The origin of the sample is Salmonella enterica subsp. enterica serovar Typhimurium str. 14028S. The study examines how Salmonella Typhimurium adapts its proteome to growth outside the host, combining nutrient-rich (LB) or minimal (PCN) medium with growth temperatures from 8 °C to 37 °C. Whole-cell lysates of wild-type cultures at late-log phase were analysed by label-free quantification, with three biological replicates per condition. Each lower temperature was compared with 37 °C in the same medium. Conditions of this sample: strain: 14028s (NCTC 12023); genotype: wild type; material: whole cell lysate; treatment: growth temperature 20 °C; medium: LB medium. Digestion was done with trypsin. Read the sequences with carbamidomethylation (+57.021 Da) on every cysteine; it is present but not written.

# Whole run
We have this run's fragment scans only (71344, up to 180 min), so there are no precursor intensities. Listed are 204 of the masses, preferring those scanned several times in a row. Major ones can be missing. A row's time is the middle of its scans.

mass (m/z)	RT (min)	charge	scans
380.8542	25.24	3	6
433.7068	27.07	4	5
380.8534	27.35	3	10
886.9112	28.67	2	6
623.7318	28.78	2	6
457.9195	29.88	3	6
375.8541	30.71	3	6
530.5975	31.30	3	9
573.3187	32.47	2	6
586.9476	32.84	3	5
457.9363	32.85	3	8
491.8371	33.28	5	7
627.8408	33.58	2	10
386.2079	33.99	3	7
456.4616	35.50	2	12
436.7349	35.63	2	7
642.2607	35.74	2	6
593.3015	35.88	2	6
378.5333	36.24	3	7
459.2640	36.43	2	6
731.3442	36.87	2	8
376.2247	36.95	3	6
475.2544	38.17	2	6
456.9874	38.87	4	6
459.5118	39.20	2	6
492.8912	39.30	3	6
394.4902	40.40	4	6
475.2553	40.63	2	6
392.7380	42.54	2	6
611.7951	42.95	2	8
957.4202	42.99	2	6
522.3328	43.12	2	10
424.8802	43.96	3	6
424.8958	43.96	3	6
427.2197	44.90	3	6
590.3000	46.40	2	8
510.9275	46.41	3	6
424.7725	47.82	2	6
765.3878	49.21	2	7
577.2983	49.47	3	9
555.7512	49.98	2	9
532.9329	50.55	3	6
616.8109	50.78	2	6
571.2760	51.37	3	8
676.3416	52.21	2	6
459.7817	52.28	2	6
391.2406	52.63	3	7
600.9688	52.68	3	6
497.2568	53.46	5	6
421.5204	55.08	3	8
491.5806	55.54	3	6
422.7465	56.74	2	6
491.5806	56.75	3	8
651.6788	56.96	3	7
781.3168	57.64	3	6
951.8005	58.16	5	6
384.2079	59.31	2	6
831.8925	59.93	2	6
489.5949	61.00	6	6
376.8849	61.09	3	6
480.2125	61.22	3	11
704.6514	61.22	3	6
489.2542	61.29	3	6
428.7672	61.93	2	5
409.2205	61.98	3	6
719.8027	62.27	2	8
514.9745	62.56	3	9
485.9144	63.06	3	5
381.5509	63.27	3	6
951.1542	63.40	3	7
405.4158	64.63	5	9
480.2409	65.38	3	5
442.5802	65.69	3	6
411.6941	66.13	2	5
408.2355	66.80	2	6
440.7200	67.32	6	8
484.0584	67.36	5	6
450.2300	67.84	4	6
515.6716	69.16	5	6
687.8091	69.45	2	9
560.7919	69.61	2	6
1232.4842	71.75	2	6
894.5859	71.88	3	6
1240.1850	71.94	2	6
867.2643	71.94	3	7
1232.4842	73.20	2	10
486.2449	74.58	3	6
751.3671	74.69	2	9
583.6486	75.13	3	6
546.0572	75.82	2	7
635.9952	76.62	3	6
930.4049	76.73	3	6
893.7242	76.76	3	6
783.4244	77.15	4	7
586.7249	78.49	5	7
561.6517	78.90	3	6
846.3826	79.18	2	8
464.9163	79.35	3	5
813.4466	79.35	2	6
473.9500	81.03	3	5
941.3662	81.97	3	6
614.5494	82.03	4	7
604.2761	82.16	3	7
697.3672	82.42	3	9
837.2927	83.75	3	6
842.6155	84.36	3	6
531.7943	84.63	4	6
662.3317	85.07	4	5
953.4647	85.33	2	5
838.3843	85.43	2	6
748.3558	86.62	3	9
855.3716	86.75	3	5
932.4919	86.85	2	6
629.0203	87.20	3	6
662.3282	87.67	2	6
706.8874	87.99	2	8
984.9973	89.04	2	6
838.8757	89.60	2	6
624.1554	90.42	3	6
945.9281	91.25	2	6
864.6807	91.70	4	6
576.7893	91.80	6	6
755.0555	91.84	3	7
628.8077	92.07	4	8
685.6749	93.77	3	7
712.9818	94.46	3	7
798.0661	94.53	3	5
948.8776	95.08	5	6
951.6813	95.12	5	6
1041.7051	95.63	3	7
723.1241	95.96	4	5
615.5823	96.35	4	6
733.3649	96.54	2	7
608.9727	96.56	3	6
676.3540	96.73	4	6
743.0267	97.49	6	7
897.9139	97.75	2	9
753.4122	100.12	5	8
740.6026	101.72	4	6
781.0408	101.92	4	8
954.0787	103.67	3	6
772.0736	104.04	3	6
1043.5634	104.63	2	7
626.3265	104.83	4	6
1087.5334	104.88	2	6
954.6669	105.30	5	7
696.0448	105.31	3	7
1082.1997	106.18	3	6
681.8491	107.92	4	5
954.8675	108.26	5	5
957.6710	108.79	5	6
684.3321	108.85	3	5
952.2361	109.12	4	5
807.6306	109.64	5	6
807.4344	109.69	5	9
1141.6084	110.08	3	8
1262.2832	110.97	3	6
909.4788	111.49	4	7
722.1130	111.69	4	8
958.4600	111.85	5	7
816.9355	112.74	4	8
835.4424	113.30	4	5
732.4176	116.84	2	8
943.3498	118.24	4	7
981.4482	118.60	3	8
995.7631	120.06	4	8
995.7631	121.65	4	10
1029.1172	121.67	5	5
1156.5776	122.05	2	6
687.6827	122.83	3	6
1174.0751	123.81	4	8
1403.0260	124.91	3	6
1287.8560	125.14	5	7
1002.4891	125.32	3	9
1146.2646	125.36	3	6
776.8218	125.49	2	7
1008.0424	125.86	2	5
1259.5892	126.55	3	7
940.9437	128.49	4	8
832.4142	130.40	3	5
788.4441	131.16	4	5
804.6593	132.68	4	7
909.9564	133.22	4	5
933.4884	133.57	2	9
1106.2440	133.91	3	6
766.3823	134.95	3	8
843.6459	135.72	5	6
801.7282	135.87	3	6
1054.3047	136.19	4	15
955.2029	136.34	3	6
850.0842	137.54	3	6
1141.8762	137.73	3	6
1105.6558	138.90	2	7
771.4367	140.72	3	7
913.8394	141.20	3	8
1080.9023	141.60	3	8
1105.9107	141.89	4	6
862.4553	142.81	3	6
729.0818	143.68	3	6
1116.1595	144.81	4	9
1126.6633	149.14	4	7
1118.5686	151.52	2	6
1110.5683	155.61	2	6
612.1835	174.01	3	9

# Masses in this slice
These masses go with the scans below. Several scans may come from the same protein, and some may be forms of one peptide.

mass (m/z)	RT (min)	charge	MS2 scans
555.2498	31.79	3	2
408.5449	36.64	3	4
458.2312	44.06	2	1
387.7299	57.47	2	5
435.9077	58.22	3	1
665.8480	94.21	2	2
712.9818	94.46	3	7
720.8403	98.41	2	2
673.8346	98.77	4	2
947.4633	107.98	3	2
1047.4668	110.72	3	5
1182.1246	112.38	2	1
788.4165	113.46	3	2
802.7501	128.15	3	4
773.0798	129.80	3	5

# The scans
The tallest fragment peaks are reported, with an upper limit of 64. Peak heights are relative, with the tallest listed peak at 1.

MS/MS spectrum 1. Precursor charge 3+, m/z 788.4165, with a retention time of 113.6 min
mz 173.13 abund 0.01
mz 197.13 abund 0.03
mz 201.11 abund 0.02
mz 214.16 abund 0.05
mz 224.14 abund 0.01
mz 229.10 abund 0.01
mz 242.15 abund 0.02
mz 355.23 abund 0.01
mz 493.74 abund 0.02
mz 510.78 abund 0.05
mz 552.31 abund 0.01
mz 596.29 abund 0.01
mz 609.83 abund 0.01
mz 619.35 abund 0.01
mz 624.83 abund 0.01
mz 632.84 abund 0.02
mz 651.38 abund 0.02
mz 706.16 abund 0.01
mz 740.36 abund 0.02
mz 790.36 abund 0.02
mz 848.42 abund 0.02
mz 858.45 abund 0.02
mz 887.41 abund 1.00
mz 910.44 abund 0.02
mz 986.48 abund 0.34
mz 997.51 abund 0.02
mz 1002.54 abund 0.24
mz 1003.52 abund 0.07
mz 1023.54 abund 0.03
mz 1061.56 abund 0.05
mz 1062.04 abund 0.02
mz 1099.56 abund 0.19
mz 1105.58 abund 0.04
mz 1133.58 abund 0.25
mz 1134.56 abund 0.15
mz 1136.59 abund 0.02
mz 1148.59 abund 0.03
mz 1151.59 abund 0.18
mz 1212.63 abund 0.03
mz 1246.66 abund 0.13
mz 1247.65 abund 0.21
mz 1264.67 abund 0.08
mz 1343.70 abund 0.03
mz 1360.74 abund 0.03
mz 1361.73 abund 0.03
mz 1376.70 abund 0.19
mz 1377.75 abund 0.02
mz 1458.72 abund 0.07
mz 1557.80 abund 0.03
What each peak is:
| m/z | ion |
|---|---|
| 790.36 | y6 |
| 887.41 | y7 |
| 986.48 | y8 |
| 493.74 | y8²⁺ |
| 1099.56 | y9 |
| 1212.63 | y10 |
| 1343.70 | y11 |
| 1458.72 | y12 |
| 1557.80 | y13 |
| 1061.56 | y18²⁺ |
| 242.15 | b2 |
| 355.23 | b3 |
| 510.78 | b9²⁺ |
| 1151.59 | b10 |
| 1264.67 | b11 |
| 632.84 | b11²⁺ |
| 1377.75 | b12 |
| 224.14 | b2-H2O |
| 552.31 | b5-H2O |
| 651.38 | b6-H2O |
| 1002.54 | b9-H2O |
| 1003.52 | b9-NH3 |
| 1133.58 | b10-H2O |
| 1134.56 | b10-NH3 |
| 1246.66 | b11-H2O |
| 1247.65 | b11-NH3 |
| 1360.74 | b12-NH3 |
| 214.16 | a2 |
| 197.13 | int VP |
| 740.36 | int PLRDEE |
ID: QLINTVHVDMLIVPLRDEEE - 99%
Source protein: Universal stress protein A (uspA, Q8ZLD7)

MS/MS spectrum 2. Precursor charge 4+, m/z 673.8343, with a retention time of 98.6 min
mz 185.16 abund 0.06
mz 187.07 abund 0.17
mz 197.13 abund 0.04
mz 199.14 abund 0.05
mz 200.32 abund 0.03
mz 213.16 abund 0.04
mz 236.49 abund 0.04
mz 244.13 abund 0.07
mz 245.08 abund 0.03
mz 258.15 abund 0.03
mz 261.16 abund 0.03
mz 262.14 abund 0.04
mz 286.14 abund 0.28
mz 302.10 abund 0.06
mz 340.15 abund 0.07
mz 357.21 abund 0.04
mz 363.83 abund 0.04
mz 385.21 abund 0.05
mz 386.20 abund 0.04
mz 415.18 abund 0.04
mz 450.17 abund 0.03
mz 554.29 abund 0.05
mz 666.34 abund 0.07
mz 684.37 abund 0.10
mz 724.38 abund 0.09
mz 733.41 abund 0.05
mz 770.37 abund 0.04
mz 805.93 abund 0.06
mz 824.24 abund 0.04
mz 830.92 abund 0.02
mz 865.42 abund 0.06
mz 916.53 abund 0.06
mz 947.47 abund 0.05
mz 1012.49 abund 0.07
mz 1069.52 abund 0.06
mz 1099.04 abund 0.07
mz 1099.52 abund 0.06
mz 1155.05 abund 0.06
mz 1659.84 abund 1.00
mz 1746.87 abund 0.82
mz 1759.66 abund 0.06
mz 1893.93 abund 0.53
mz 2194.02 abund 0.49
What each peak is:
| m/z | ion |
|---|---|
| 262.14 | y2 |
| 733.41 | y6 |
| 724.38 | y12²⁺ |
| 1659.84 | y14 |
| 1746.87 | y15 |
| 1893.93 | y16 |
| 947.47 | y16²⁺ |
| 1069.52 | y18²⁺ |
| 187.07 | b2 |
| 286.14 | b3 |
| 385.21 | b4 |
| 244.13 | y2-H2O |
| 357.21 | y3-H2O |
| 865.42 | y15-NH3²⁺ |
| 258.15 | a3 |
| 185.16 | int VL-CO |
| 199.14 | int VV |
| 213.16 | int VL |
| 245.08 | int DE |
| 302.10 | int GDE |
| 415.18 | int LGDE |
ID: GEVVLGDEFSPDGSRLWDKETLDK - 90%
Source protein: Phosphoribosylaminoimidazole-succinocarboxamide synthase (purC, P65889)

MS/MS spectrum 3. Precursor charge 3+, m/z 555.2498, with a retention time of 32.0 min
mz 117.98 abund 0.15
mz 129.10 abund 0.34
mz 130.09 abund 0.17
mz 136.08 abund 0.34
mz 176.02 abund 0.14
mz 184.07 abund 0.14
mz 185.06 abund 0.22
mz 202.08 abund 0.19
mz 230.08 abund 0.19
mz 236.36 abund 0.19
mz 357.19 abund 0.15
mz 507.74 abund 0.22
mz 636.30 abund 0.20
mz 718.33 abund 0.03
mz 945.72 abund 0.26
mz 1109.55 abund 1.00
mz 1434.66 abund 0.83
What each peak is:
| m/z | ion |
|---|---|
| 357.19 | y5²⁺ |
| 507.74 | y8²⁺ |
| 636.30 | y10²⁺ |
| 1434.66 | y11 |
| 230.08 | b2 |
| 129.10 | y1-H2O |
| 130.09 | y1-NH3 |
| 202.08 | a2 |
| 136.08 | immonium Y |
ID: NDYEKGEDDKWHK - 90%
Source protein: Cation transport regulator (chaB, A0A0F6B265)

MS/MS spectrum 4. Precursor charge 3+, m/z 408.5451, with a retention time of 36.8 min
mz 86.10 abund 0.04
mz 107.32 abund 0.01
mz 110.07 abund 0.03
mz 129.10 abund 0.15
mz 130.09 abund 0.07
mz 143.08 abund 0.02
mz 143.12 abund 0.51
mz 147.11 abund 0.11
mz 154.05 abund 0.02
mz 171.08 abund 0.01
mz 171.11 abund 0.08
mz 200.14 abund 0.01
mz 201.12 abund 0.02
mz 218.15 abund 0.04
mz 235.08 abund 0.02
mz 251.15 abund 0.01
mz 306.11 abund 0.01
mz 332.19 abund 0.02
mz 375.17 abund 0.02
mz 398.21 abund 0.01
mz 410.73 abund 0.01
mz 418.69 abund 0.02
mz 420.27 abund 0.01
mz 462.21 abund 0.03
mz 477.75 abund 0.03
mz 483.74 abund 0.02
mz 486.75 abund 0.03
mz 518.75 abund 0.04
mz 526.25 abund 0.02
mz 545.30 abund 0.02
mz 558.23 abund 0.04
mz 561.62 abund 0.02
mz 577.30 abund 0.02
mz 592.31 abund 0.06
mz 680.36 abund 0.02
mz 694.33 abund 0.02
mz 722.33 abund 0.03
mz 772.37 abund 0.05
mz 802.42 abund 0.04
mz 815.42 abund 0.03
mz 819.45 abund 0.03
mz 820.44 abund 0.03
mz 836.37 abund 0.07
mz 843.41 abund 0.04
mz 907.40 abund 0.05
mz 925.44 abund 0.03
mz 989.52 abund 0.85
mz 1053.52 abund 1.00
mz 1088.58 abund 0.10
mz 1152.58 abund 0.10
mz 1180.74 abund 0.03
What each peak is:
| m/z | ion |
|---|---|
| 147.11 | y1 |
| 218.15 | y2 |
| 332.19 | y3 |
| 592.31 | y5 |
| 819.45 | y7 |
| 483.74 | y8²⁺ |
| 1053.52 | y9 |
| 1152.58 | y10 |
| 171.11 | b2 |
| 129.10 | y1-H2O |
| 130.09 | y1-NH3 |
| 200.14 | y2-H2O |
| 201.12 | y2-NH3 |
| 802.42 | y7-NH3 |
| 989.52 | y9-CH4SO |
| 518.75 | y9-NH3²⁺ |
| 1088.58 | y10-CH4SO |
| 143.12 | a2 |
| 235.08 | int SM(+15.99) |
| 306.11 | int SM(+15.99)A |
| 462.21 | int SM(+15.99)AR |
ID: AVSM(+15.99)ARPYNAK - 99%
Source protein: Universal stress protein A (uspA, Q8ZLD7)

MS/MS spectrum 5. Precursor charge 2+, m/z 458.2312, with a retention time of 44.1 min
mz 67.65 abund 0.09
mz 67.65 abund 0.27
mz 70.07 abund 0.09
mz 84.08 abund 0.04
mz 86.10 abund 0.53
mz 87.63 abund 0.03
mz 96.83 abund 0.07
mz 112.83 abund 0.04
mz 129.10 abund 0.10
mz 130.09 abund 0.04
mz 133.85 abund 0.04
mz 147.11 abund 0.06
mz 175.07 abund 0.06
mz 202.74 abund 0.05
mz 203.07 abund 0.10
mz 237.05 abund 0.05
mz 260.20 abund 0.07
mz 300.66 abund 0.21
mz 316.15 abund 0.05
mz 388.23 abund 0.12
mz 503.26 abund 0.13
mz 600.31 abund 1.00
What each peak is:
| m/z | ion |
|---|---|
| 388.23 | y3 |
| 503.26 | y4 |
| 600.31 | y5 |
| 300.66 | y5²⁺ |
| 203.07 | b2 |
| 316.15 | b3 |
| 175.07 | a2 |
| 70.07 | immonium P |
| 86.10 | immonium L/I |
ID: SDLPDNVR - 99%
Source protein: Cation transport regulator (chaB, A0A0F6B265)

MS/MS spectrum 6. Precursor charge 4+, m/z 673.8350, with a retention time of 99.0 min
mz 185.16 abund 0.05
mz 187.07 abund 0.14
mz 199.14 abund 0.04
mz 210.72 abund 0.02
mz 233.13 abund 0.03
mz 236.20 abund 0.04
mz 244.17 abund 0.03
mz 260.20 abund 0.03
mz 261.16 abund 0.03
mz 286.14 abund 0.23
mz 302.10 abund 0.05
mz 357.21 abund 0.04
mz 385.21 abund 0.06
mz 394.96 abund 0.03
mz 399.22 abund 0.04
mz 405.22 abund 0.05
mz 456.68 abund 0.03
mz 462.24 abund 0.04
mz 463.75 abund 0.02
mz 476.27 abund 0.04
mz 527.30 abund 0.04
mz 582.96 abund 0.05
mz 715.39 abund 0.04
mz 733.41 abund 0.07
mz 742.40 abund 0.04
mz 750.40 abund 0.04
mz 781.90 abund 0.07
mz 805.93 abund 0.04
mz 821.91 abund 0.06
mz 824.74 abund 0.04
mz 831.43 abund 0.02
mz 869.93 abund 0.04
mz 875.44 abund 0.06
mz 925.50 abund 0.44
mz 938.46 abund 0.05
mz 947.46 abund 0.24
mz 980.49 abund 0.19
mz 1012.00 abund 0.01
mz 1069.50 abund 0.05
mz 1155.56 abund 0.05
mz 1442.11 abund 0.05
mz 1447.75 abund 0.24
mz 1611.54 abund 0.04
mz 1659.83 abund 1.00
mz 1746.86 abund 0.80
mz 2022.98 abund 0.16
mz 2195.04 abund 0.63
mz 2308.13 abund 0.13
Same precursor as scan 2 and at about the same time. Shared peaks include that scan's b2, b3, b4, y6, y14, y15, y16²⁺ and y18²⁺.
What each peak is:
| m/z | ion |
|---|---|
| 476.27 | y4 |
| 733.41 | y6 |
| 1447.75 | y12 |
| 781.90 | y13²⁺ |
| 1659.83 | y14 |
| 1746.86 | y15 |
| 582.96 | y15³⁺ |
| 947.46 | y16²⁺ |
| 2022.98 | y17 |
| 1012.00 | y17²⁺ |
| 1069.50 | y18²⁺ |
| 2195.04 | y19 |
| 2308.13 | y20 |
| 187.07 | b2 |
| 286.14 | b3 |
| 385.21 | b4 |
| 357.21 | y3-H2O |
| 715.39 | y6-H2O |
| 821.91 | y14-NH3²⁺ |
| 938.46 | y16-H2O²⁺ |
| 199.14 | int VV |
| 302.10 | int GDE |
ID: GEVVLGDEFSPDGSRLWDKETLDK - 99%
Source protein: Phosphoribosylaminoimidazole-succinocarboxamide synthase (purC, P65889)

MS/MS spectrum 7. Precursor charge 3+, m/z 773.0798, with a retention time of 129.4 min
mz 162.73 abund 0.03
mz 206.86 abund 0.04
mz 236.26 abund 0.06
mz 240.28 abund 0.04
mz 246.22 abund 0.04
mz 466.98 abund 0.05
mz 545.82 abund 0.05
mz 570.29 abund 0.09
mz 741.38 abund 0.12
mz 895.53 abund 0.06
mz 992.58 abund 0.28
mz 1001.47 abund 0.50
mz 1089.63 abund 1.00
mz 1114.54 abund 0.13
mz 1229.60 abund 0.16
What each peak is:
| m/z | ion |
|---|---|
| 895.53 | y7 |
| 992.58 | y8 |
| 1089.63 | y9 |
| 741.38 | b7 |
| 1001.47 | b9 |
| 1114.54 | b10 |
| 570.29 | int PPIFD |
ID: RLGVEEGMELNPPIFDLFLK - 90%
Source protein: Phosphoribosylaminoimidazole-succinocarboxamide synthase (purC, P65889)

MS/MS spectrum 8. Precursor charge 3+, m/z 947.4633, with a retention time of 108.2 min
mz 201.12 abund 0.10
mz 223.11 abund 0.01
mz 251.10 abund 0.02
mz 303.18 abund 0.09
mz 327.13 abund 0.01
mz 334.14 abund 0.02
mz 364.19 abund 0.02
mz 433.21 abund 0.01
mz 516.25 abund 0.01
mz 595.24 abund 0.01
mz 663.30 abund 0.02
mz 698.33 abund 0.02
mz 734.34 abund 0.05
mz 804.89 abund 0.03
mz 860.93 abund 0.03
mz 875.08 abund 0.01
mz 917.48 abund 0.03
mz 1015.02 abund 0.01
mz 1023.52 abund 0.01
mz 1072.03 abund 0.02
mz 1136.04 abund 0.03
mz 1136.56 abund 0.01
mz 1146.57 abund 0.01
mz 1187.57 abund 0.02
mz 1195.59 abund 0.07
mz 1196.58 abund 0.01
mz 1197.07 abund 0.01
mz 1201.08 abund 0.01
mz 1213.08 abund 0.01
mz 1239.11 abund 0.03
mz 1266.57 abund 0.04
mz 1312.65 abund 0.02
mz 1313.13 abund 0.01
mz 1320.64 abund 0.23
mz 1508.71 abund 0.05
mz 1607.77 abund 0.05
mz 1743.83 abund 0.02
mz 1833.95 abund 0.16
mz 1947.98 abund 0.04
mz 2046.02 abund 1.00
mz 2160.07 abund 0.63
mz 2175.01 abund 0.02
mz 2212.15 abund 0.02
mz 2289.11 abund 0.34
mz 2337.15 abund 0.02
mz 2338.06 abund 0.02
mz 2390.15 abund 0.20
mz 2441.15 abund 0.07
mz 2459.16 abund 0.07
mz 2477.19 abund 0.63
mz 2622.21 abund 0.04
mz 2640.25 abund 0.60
What each peak is:
| m/z | ion |
|---|---|
| 303.18 | y3 |
| 734.34 | y8 |
| 1266.57 | y12 |
| 1508.71 | y14 |
| 1607.77 | y15 |
| 860.93 | y16²⁺ |
| 1833.95 | y17 |
| 917.48 | y17²⁺ |
| 2046.02 | y19 |
| 1023.52 | y19²⁺ |
| 2160.07 | y20 |
| 2289.11 | y21 |
| 2390.15 | y22 |
| 1195.59 | y22²⁺ |
| 2477.19 | y23 |
| 1239.11 | y23²⁺ |
| 2640.25 | y24 |
| 1320.64 | y24²⁺ |
| 201.12 | b2 |
| 364.19 | b3 |
| 1072.03 | y20-NH3²⁺ |
| 1136.04 | y21-H2O²⁺ |
| 2459.16 | y23-H2O |
| 2622.21 | y24-H2O |
| 433.21 | b4-H2O |
| 663.30 | b6-H2O |
| 223.11 | int YS-CO |
| 251.10 | int YS |
| 327.13 | int NPD |
ID: TVYSTENPDLLVLEFRNDTSAGDGAR - 99%
Source protein: Phosphoribosylaminoimidazole-succinocarboxamide synthase (purC, P65889)

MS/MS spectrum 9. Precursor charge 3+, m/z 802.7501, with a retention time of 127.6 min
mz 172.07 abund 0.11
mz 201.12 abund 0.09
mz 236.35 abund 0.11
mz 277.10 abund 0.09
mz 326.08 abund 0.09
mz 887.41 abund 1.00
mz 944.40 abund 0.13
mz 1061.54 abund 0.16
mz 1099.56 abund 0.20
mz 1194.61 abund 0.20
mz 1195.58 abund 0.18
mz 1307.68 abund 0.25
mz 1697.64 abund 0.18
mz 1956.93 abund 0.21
What each peak is:
| m/z | ion |
|---|---|
| 277.10 | y2 |
| 887.41 | y7 |
| 1099.56 | y9 |
| 1061.54 | y18²⁺ |
| 172.07 | b1 |
| 1194.61 | b10 |
| 1307.68 | b11 |
| 201.12 | int TV |
ID: (+43.01)-QLINTVHVDMLIVPLRDEEE - 40%
Source protein: Universal stress protein A (uspA, Q8ZLD7), if the peptide is right

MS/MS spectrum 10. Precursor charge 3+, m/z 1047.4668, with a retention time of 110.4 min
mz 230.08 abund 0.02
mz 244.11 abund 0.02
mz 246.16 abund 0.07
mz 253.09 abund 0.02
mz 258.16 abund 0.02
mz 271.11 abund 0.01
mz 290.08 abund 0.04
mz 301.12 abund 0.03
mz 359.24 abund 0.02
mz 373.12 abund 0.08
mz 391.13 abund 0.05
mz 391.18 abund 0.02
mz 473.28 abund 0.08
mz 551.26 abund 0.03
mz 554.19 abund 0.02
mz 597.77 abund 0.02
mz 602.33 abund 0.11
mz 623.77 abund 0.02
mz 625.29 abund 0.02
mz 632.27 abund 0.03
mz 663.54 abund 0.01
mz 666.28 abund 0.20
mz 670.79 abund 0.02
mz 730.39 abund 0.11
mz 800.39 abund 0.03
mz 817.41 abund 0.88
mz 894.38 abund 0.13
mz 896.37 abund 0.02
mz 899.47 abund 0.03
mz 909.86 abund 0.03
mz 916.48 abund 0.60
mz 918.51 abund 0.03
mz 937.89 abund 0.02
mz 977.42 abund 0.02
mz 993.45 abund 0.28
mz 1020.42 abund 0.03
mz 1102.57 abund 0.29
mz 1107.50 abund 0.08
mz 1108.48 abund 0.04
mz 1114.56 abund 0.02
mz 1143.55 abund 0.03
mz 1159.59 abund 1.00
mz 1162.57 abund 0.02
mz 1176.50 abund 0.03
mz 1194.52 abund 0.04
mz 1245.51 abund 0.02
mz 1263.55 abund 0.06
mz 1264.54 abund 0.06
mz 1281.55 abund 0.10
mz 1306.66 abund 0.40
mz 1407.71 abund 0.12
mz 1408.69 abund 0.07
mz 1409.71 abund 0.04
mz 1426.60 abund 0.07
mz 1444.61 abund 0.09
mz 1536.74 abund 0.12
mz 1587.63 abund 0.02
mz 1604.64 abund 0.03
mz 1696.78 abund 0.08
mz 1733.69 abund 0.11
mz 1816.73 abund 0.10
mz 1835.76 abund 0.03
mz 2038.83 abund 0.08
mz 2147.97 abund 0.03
What each peak is:
| m/z | ion |
|---|---|
| 246.16 | y2 |
| 359.24 | y3 |
| 473.28 | y4 |
| 602.33 | y5 |
| 730.39 | y6 |
| 817.41 | y7 |
| 916.48 | y8 |
| 1102.57 | y9 |
| 1159.59 | y10 |
| 1306.66 | y11 |
| 1407.71 | y12 |
| 1536.74 | y13 |
| 1696.78 | y14 |
| 2147.97 | y18 |
| 230.08 | b2 |
| 301.12 | b3 |
| 551.26 | b5 |
| 666.28 | b6 |
| 894.38 | b8 |
| 993.45 | b9 |
| 1107.50 | b10 |
| 1194.52 | b11 |
| 597.77 | b11²⁺ |
| 1281.55 | b12 |
| 1444.61 | b13 |
| 1604.64 | b14 |
| 1733.69 | b15 |
| 2038.83 | b18 |
| 800.39 | y7-NH3 |
| 899.47 | y8-NH3 |
| 1176.50 | b11-H2O |
| 1263.55 | b12-H2O |
| 1264.54 | b12-NH3 |
| 632.27 | b12-H2O²⁺ |
| 1426.60 | b13-H2O |
| 1587.63 | b14-NH3 |
| 1816.73 | b16-H2O |
| 244.11 | int GW |
| 253.09 | int HD |
| 290.08 | int CE |
| 373.12 | int CET-H2O |
| 391.13 | int CET |
| 391.18 | int FGW |
| 554.19 | int YCET |
ID: NDALHDPMVNSSYCETFGWVSQENLAR - 99%
Source protein: Phosphoribosylaminoimidazole-succinocarboxamide synthase (purC, P65889)

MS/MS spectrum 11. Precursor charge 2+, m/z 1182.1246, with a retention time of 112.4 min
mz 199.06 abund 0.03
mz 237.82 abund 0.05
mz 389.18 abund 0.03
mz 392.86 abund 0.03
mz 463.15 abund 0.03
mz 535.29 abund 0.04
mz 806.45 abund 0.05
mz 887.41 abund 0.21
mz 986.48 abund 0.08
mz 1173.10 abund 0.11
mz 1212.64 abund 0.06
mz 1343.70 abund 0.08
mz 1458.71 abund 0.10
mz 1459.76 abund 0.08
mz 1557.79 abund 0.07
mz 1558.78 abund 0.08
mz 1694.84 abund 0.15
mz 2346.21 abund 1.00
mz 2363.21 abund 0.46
The same neutral mass as scan 1, in a different charge state. Recurring here: scan 1's y7, y8, y10, y12 and y13.
What each peak is:
| m/z | ion |
|---|---|
| 887.41 | y7 |
| 986.48 | y8 |
| 1212.64 | y10 |
| 1458.71 | y12 |
| 1557.79 | y13 |
| 1694.84 | y14 |
| 806.45 | b7 |
| 1173.10 | p-H2O²⁺ |
| 2363.21 | p |
ID: QLINTVHVDMLIVPLRDEEE - 90%
Source protein: Universal stress protein A (uspA, Q8ZLD7)

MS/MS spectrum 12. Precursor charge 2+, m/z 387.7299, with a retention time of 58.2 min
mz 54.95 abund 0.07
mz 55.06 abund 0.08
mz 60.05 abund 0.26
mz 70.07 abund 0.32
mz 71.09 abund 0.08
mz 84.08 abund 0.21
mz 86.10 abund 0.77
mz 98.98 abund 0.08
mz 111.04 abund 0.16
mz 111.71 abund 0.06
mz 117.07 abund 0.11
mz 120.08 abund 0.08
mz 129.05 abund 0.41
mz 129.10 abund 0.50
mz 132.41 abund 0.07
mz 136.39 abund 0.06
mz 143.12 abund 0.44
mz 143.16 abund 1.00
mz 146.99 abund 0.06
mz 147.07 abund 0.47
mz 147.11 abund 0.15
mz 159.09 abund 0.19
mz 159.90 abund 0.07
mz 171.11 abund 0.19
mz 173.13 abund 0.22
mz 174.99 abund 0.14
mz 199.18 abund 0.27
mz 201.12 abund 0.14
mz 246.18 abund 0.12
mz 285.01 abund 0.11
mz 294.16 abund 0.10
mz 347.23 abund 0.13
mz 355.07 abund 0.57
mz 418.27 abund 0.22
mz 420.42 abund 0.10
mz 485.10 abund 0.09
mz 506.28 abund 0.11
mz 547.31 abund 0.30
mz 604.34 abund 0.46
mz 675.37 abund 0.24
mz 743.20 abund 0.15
What each peak is:
| m/z | ion |
|---|---|
| 147.11 | y1 |
| 246.18 | y2 |
| 347.23 | y3 |
| 418.27 | y4 |
| 604.34 | y5 |
| 675.37 | y6 |
| 171.11 | b2 |
| 129.10 | y1-H2O |
| 201.12 | y4-NH3²⁺ |
| 294.16 | y5-NH3²⁺ |
| 143.12 | a2 |
| 84.08 | immonium K-NH3 |
| 159.09 | immonium W |
ID: VAWATVK - 99%
Source protein: Cation transport regulator (chaB, A0A0F6B265)

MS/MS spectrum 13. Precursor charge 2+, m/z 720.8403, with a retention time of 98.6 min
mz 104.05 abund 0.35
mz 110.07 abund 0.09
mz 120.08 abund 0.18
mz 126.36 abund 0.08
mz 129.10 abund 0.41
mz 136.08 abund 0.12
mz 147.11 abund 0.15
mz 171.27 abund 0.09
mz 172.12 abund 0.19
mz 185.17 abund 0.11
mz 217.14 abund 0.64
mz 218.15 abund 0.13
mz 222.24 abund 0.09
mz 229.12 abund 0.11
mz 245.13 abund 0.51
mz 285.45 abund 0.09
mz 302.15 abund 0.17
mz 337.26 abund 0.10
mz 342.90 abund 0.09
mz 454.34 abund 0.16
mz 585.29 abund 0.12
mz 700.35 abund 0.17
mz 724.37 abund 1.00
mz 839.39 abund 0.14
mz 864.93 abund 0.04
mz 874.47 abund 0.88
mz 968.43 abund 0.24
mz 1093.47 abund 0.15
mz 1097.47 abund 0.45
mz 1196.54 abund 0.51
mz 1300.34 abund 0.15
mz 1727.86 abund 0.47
What each peak is:
| m/z | ion |
|---|---|
| 147.11 | y1 |
| 724.37 | y6 |
| 839.39 | y7 |
| 968.43 | y8 |
| 1097.47 | y9 |
| 1196.54 | y10 |
| 245.13 | b2 |
| 129.10 | y1-H2O |
| 217.14 | a2 |
| 229.12 | int VE |
| 104.05 | immonium M |
| 120.08 | immonium F |
ID: MLVEEDPGFFEK - 99%
Source protein: Carbonic anhydrase (yadF, A0A0F6AWW7)

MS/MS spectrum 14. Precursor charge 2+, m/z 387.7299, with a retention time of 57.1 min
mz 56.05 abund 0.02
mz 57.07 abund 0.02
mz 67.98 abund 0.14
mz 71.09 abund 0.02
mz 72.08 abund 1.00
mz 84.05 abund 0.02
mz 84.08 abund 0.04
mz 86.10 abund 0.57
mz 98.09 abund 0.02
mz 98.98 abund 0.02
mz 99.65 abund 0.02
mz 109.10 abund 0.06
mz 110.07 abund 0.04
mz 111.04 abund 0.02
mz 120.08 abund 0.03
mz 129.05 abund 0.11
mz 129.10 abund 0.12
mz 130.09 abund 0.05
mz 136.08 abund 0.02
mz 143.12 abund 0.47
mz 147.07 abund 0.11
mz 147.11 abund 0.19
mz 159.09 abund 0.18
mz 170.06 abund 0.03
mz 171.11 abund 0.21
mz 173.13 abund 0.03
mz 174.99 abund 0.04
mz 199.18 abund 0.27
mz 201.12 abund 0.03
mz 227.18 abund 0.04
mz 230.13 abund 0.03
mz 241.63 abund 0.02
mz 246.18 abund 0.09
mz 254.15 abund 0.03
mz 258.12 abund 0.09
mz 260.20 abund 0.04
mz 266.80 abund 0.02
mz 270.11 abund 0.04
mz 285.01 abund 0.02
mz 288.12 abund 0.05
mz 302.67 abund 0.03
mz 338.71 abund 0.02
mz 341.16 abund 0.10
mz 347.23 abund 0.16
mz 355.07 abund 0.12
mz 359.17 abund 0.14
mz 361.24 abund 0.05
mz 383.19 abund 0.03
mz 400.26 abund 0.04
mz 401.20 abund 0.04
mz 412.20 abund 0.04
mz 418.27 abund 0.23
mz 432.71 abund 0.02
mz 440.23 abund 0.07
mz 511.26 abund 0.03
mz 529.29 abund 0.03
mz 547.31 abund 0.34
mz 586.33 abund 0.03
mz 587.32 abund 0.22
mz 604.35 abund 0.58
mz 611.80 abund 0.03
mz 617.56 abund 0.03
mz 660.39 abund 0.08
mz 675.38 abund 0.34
Same precursor as scan 12. Recurring here: scan 12's b2, y1, y2, y3, y4, y5 and y6.
What each peak is:
| m/z | ion |
|---|---|
| 147.11 | y1 |
| 246.18 | y2 |
| 347.23 | y3 |
| 418.27 | y4 |
| 604.35 | y5 |
| 302.67 | y5²⁺ |
| 675.38 | y6 |
| 171.11 | b2 |
| 129.10 | y1-H2O |
| 130.09 | y1-NH3 |
| 400.26 | y4-H2O |
| 201.12 | y4-NH3²⁺ |
| 587.32 | y5-NH3 |
| 511.26 | b5-H2O |
| 143.12 | a2 |
| 230.13 | int AW-CO |
| 258.12 | int AW |
| 341.16 | int WAT-H2O |
| 359.17 | int WAT |
| 72.08 | immonium V |
| 84.08 | immonium K-NH3 |
| 159.09 | immonium W |
ID: VAWATVK - 99%
Source protein: Cation transport regulator (chaB, A0A0F6B265)

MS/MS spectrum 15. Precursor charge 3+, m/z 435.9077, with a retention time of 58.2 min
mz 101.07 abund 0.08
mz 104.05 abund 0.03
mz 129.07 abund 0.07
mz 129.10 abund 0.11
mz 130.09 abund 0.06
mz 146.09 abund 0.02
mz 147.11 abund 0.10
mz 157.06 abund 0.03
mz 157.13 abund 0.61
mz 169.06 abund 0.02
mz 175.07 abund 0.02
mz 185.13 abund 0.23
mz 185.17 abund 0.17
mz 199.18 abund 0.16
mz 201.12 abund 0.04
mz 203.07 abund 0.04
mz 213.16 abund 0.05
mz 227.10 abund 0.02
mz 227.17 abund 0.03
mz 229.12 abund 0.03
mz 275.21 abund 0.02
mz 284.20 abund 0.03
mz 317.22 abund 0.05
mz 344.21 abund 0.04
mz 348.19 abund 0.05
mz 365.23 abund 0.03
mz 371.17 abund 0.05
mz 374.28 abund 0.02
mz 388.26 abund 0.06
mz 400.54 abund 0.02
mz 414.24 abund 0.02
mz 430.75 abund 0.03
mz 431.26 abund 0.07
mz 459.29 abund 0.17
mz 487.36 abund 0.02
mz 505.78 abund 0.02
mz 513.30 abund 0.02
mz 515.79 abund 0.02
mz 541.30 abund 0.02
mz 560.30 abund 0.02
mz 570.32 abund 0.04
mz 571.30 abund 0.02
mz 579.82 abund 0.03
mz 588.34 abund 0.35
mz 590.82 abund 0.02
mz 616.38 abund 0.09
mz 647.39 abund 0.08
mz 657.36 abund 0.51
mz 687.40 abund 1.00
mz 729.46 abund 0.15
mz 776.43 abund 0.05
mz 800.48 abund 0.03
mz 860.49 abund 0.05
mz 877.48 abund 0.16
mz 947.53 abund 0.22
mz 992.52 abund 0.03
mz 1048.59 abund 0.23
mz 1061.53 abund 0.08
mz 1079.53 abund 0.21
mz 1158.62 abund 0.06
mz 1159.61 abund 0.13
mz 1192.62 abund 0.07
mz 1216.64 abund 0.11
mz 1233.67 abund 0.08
What each peak is:
| m/z | ion |
|---|---|
| 147.11 | y1 |
| 275.21 | y2 |
| 374.28 | y3 |
| 487.36 | y4 |
| 647.39 | y5 |
| 776.43 | y6 |
| 877.48 | y7 |
| 992.52 | y8 |
| 1079.53 | y9 |
| 1192.62 | y10 |
| 227.17 | b2 |
| 1159.61 | b10 |
| 129.10 | y1-H2O |
| 130.09 | y1-NH3 |
| 1061.53 | y9-H2O |
| 571.30 | b10-H2O²⁺ |
| 199.18 | a2 |
ID: LLSDTECLVKK - 99%
Source protein: Phosphoribosylaminoimidazole-succinocarboxamide synthase (purC, P65889)
Probable second peptide in the scan: AGQTSMIARLEK, 3+, precursor 435.57. Ions: b2 129.07, y5 616.38, y6 729.46, y8 947.53, y9 1048.59, y11 1233.67

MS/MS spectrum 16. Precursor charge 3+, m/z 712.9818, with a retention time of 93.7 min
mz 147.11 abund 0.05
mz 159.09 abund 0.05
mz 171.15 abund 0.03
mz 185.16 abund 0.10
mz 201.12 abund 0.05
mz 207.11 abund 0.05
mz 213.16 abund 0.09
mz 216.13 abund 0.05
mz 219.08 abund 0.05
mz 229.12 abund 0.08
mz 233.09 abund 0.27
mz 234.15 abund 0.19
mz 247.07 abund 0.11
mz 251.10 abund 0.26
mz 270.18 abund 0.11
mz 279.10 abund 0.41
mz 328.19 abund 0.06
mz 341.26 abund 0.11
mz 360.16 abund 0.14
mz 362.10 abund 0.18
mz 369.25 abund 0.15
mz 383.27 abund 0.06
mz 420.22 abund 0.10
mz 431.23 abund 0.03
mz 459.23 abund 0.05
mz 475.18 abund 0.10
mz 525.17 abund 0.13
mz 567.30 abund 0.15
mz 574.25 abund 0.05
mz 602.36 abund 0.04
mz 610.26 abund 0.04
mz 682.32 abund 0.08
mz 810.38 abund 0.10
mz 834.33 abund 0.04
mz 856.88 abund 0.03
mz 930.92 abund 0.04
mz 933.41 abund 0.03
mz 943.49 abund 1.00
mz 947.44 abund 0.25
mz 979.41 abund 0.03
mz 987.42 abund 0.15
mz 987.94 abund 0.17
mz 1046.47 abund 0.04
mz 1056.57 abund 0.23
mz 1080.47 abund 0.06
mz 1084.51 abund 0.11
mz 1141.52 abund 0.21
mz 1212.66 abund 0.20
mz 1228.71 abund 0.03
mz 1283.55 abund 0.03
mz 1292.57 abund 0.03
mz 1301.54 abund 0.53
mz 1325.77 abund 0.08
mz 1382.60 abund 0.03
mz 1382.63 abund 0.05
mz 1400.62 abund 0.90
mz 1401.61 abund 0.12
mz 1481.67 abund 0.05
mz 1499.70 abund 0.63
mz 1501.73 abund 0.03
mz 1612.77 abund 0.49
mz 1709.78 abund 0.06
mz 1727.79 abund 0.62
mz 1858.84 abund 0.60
What each peak is:
| m/z | ion |
|---|---|
| 147.11 | y1 |
| 234.15 | y2 |
| 420.22 | y3 |
| 567.30 | y4 |
| 682.32 | y5 |
| 810.38 | y6 |
| 947.44 | y7 |
| 1084.51 | y8 |
| 1141.52 | y9 |
| 1301.54 | y10 |
| 1400.62 | y11 |
| 1499.70 | y12 |
| 1612.77 | y13 |
| 1727.79 | y14 |
| 1858.84 | y15 |
| 279.10 | b2 |
| 525.17 | b4 |
| 216.13 | y2-H2O |
| 1283.55 | y10-H2O |
| 1382.60 | y11-H2O |
| 1481.67 | y12-H2O |
| 1709.78 | y14-H2O |
| 251.10 | a2 |
| 201.12 | int DL-CO |
| 219.08 | int DM-CO |
| 229.12 | int DL |
| 247.07 | int DM |
| 328.19 | int DLV |
| 360.16 | int MDL |
| 362.10 | int DMD |
| 459.23 | int MDLV |
| 475.18 | int DMDL |
| 159.09 | immonium W |
ID: YDMDLVVCGHHQDFWSK - 99%
Source protein: Universal stress protein A (uspA, Q8ZLD7)
Probable second peptide in the scan: LVGVIPEDQSVLR, 2+, precursor 712.91. Ions: b2 213.16, b3 270.18, b4 369.25, y5 602.36, y8 943.49, y9 1056.57, y11 1212.66

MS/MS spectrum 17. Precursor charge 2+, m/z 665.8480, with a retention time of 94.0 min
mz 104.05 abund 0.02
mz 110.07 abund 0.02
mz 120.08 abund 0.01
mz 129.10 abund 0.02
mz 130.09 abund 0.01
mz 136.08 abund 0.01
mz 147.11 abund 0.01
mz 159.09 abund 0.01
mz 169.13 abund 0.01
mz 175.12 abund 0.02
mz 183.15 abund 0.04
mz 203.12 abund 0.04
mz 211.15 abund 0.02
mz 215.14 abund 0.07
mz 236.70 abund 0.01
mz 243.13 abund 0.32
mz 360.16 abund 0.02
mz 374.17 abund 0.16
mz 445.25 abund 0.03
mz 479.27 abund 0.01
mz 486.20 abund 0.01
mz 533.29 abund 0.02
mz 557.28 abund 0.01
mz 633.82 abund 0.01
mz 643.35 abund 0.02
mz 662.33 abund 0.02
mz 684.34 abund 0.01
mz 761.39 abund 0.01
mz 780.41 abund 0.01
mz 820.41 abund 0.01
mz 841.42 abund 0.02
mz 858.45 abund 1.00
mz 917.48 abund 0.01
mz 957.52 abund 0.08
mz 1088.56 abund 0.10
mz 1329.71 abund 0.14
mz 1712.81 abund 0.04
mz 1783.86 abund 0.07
What each peak is:
| m/z | ion |
|---|---|
| 175.12 | y1 |
| 533.29 | y4 |
| 662.33 | y5 |
| 761.39 | y6 |
| 858.45 | y7 |
| 957.52 | y8 |
| 479.27 | y8²⁺ |
| 1088.56 | y9 |
| 243.13 | b2 |
| 374.17 | b3 |
| 841.42 | y7-NH3 |
| 215.14 | a2 |
| 360.16 | int EMV |
| 486.20 | int PVEC |
| 684.34 | int PVECVV |
| 104.05 | immonium M |
ID: LEMVPVECVVR - 99%
Source protein: Phosphoribosylaminoimidazole-succinocarboxamide synthase (purC, P65889)

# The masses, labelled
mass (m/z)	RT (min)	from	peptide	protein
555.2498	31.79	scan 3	NDYEKGEDDKWHK	chaB
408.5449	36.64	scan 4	AVSM(+15.99)ARPYNAK	uspA
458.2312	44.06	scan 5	SDLPDNVR	chaB
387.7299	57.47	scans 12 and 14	VAWATVK	chaB
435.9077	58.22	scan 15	LLSDTECLVKK	purC
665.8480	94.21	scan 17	LEMVPVECVVR	purC
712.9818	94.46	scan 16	YDMDLVVCGHHQDFWSK	uspA
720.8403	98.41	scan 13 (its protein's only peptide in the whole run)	MLVEEDPGFFEK	yadF (rests on one peptide)
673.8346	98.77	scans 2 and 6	GEVVLGDEFSPDGSRLWDKETLDK	purC
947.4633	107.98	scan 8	TVYSTENPDLLVLEFRNDTSAGDGAR	purC
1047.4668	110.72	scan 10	NDALHDPMVNSSYCETFGWVSQENLAR	purC
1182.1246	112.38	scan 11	QLINTVHVDMLIVPLRDEEE	uspA
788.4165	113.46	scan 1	QLINTVHVDMLIVPLRDEEE	uspA
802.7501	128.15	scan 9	(+43.01)-QLINTVHVDMLIVPLRDEEE (only a guess)	uspA, if the peptide is right
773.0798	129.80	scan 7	RLGVEEGMELNPPIFDLFLK	purC

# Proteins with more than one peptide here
- Scans 1, 4, 11 and 16: 3 peptides of Universal stress protein A (uspA, Q8ZLD7). These scans cover residues 23-33, 102-118 and 125-144 of its 144 residues. Scan 9 may belong here too.
- Scans 2, 6, 7, 8, 10, 15 and 17: 6 peptides of Phosphoribosylaminoimidazole-succinocarboxamide synthase (purC, P65889). These scans cover residues 14-39, 73-94, 104-150 and 185-208 of its 237 residues.
- Scans 3, 5, 12 and 14: 3 peptides of Cation transport regulator (chaB, A0A0F6B265). These scans cover residues 7-14 and 55-74 of its 76 residues.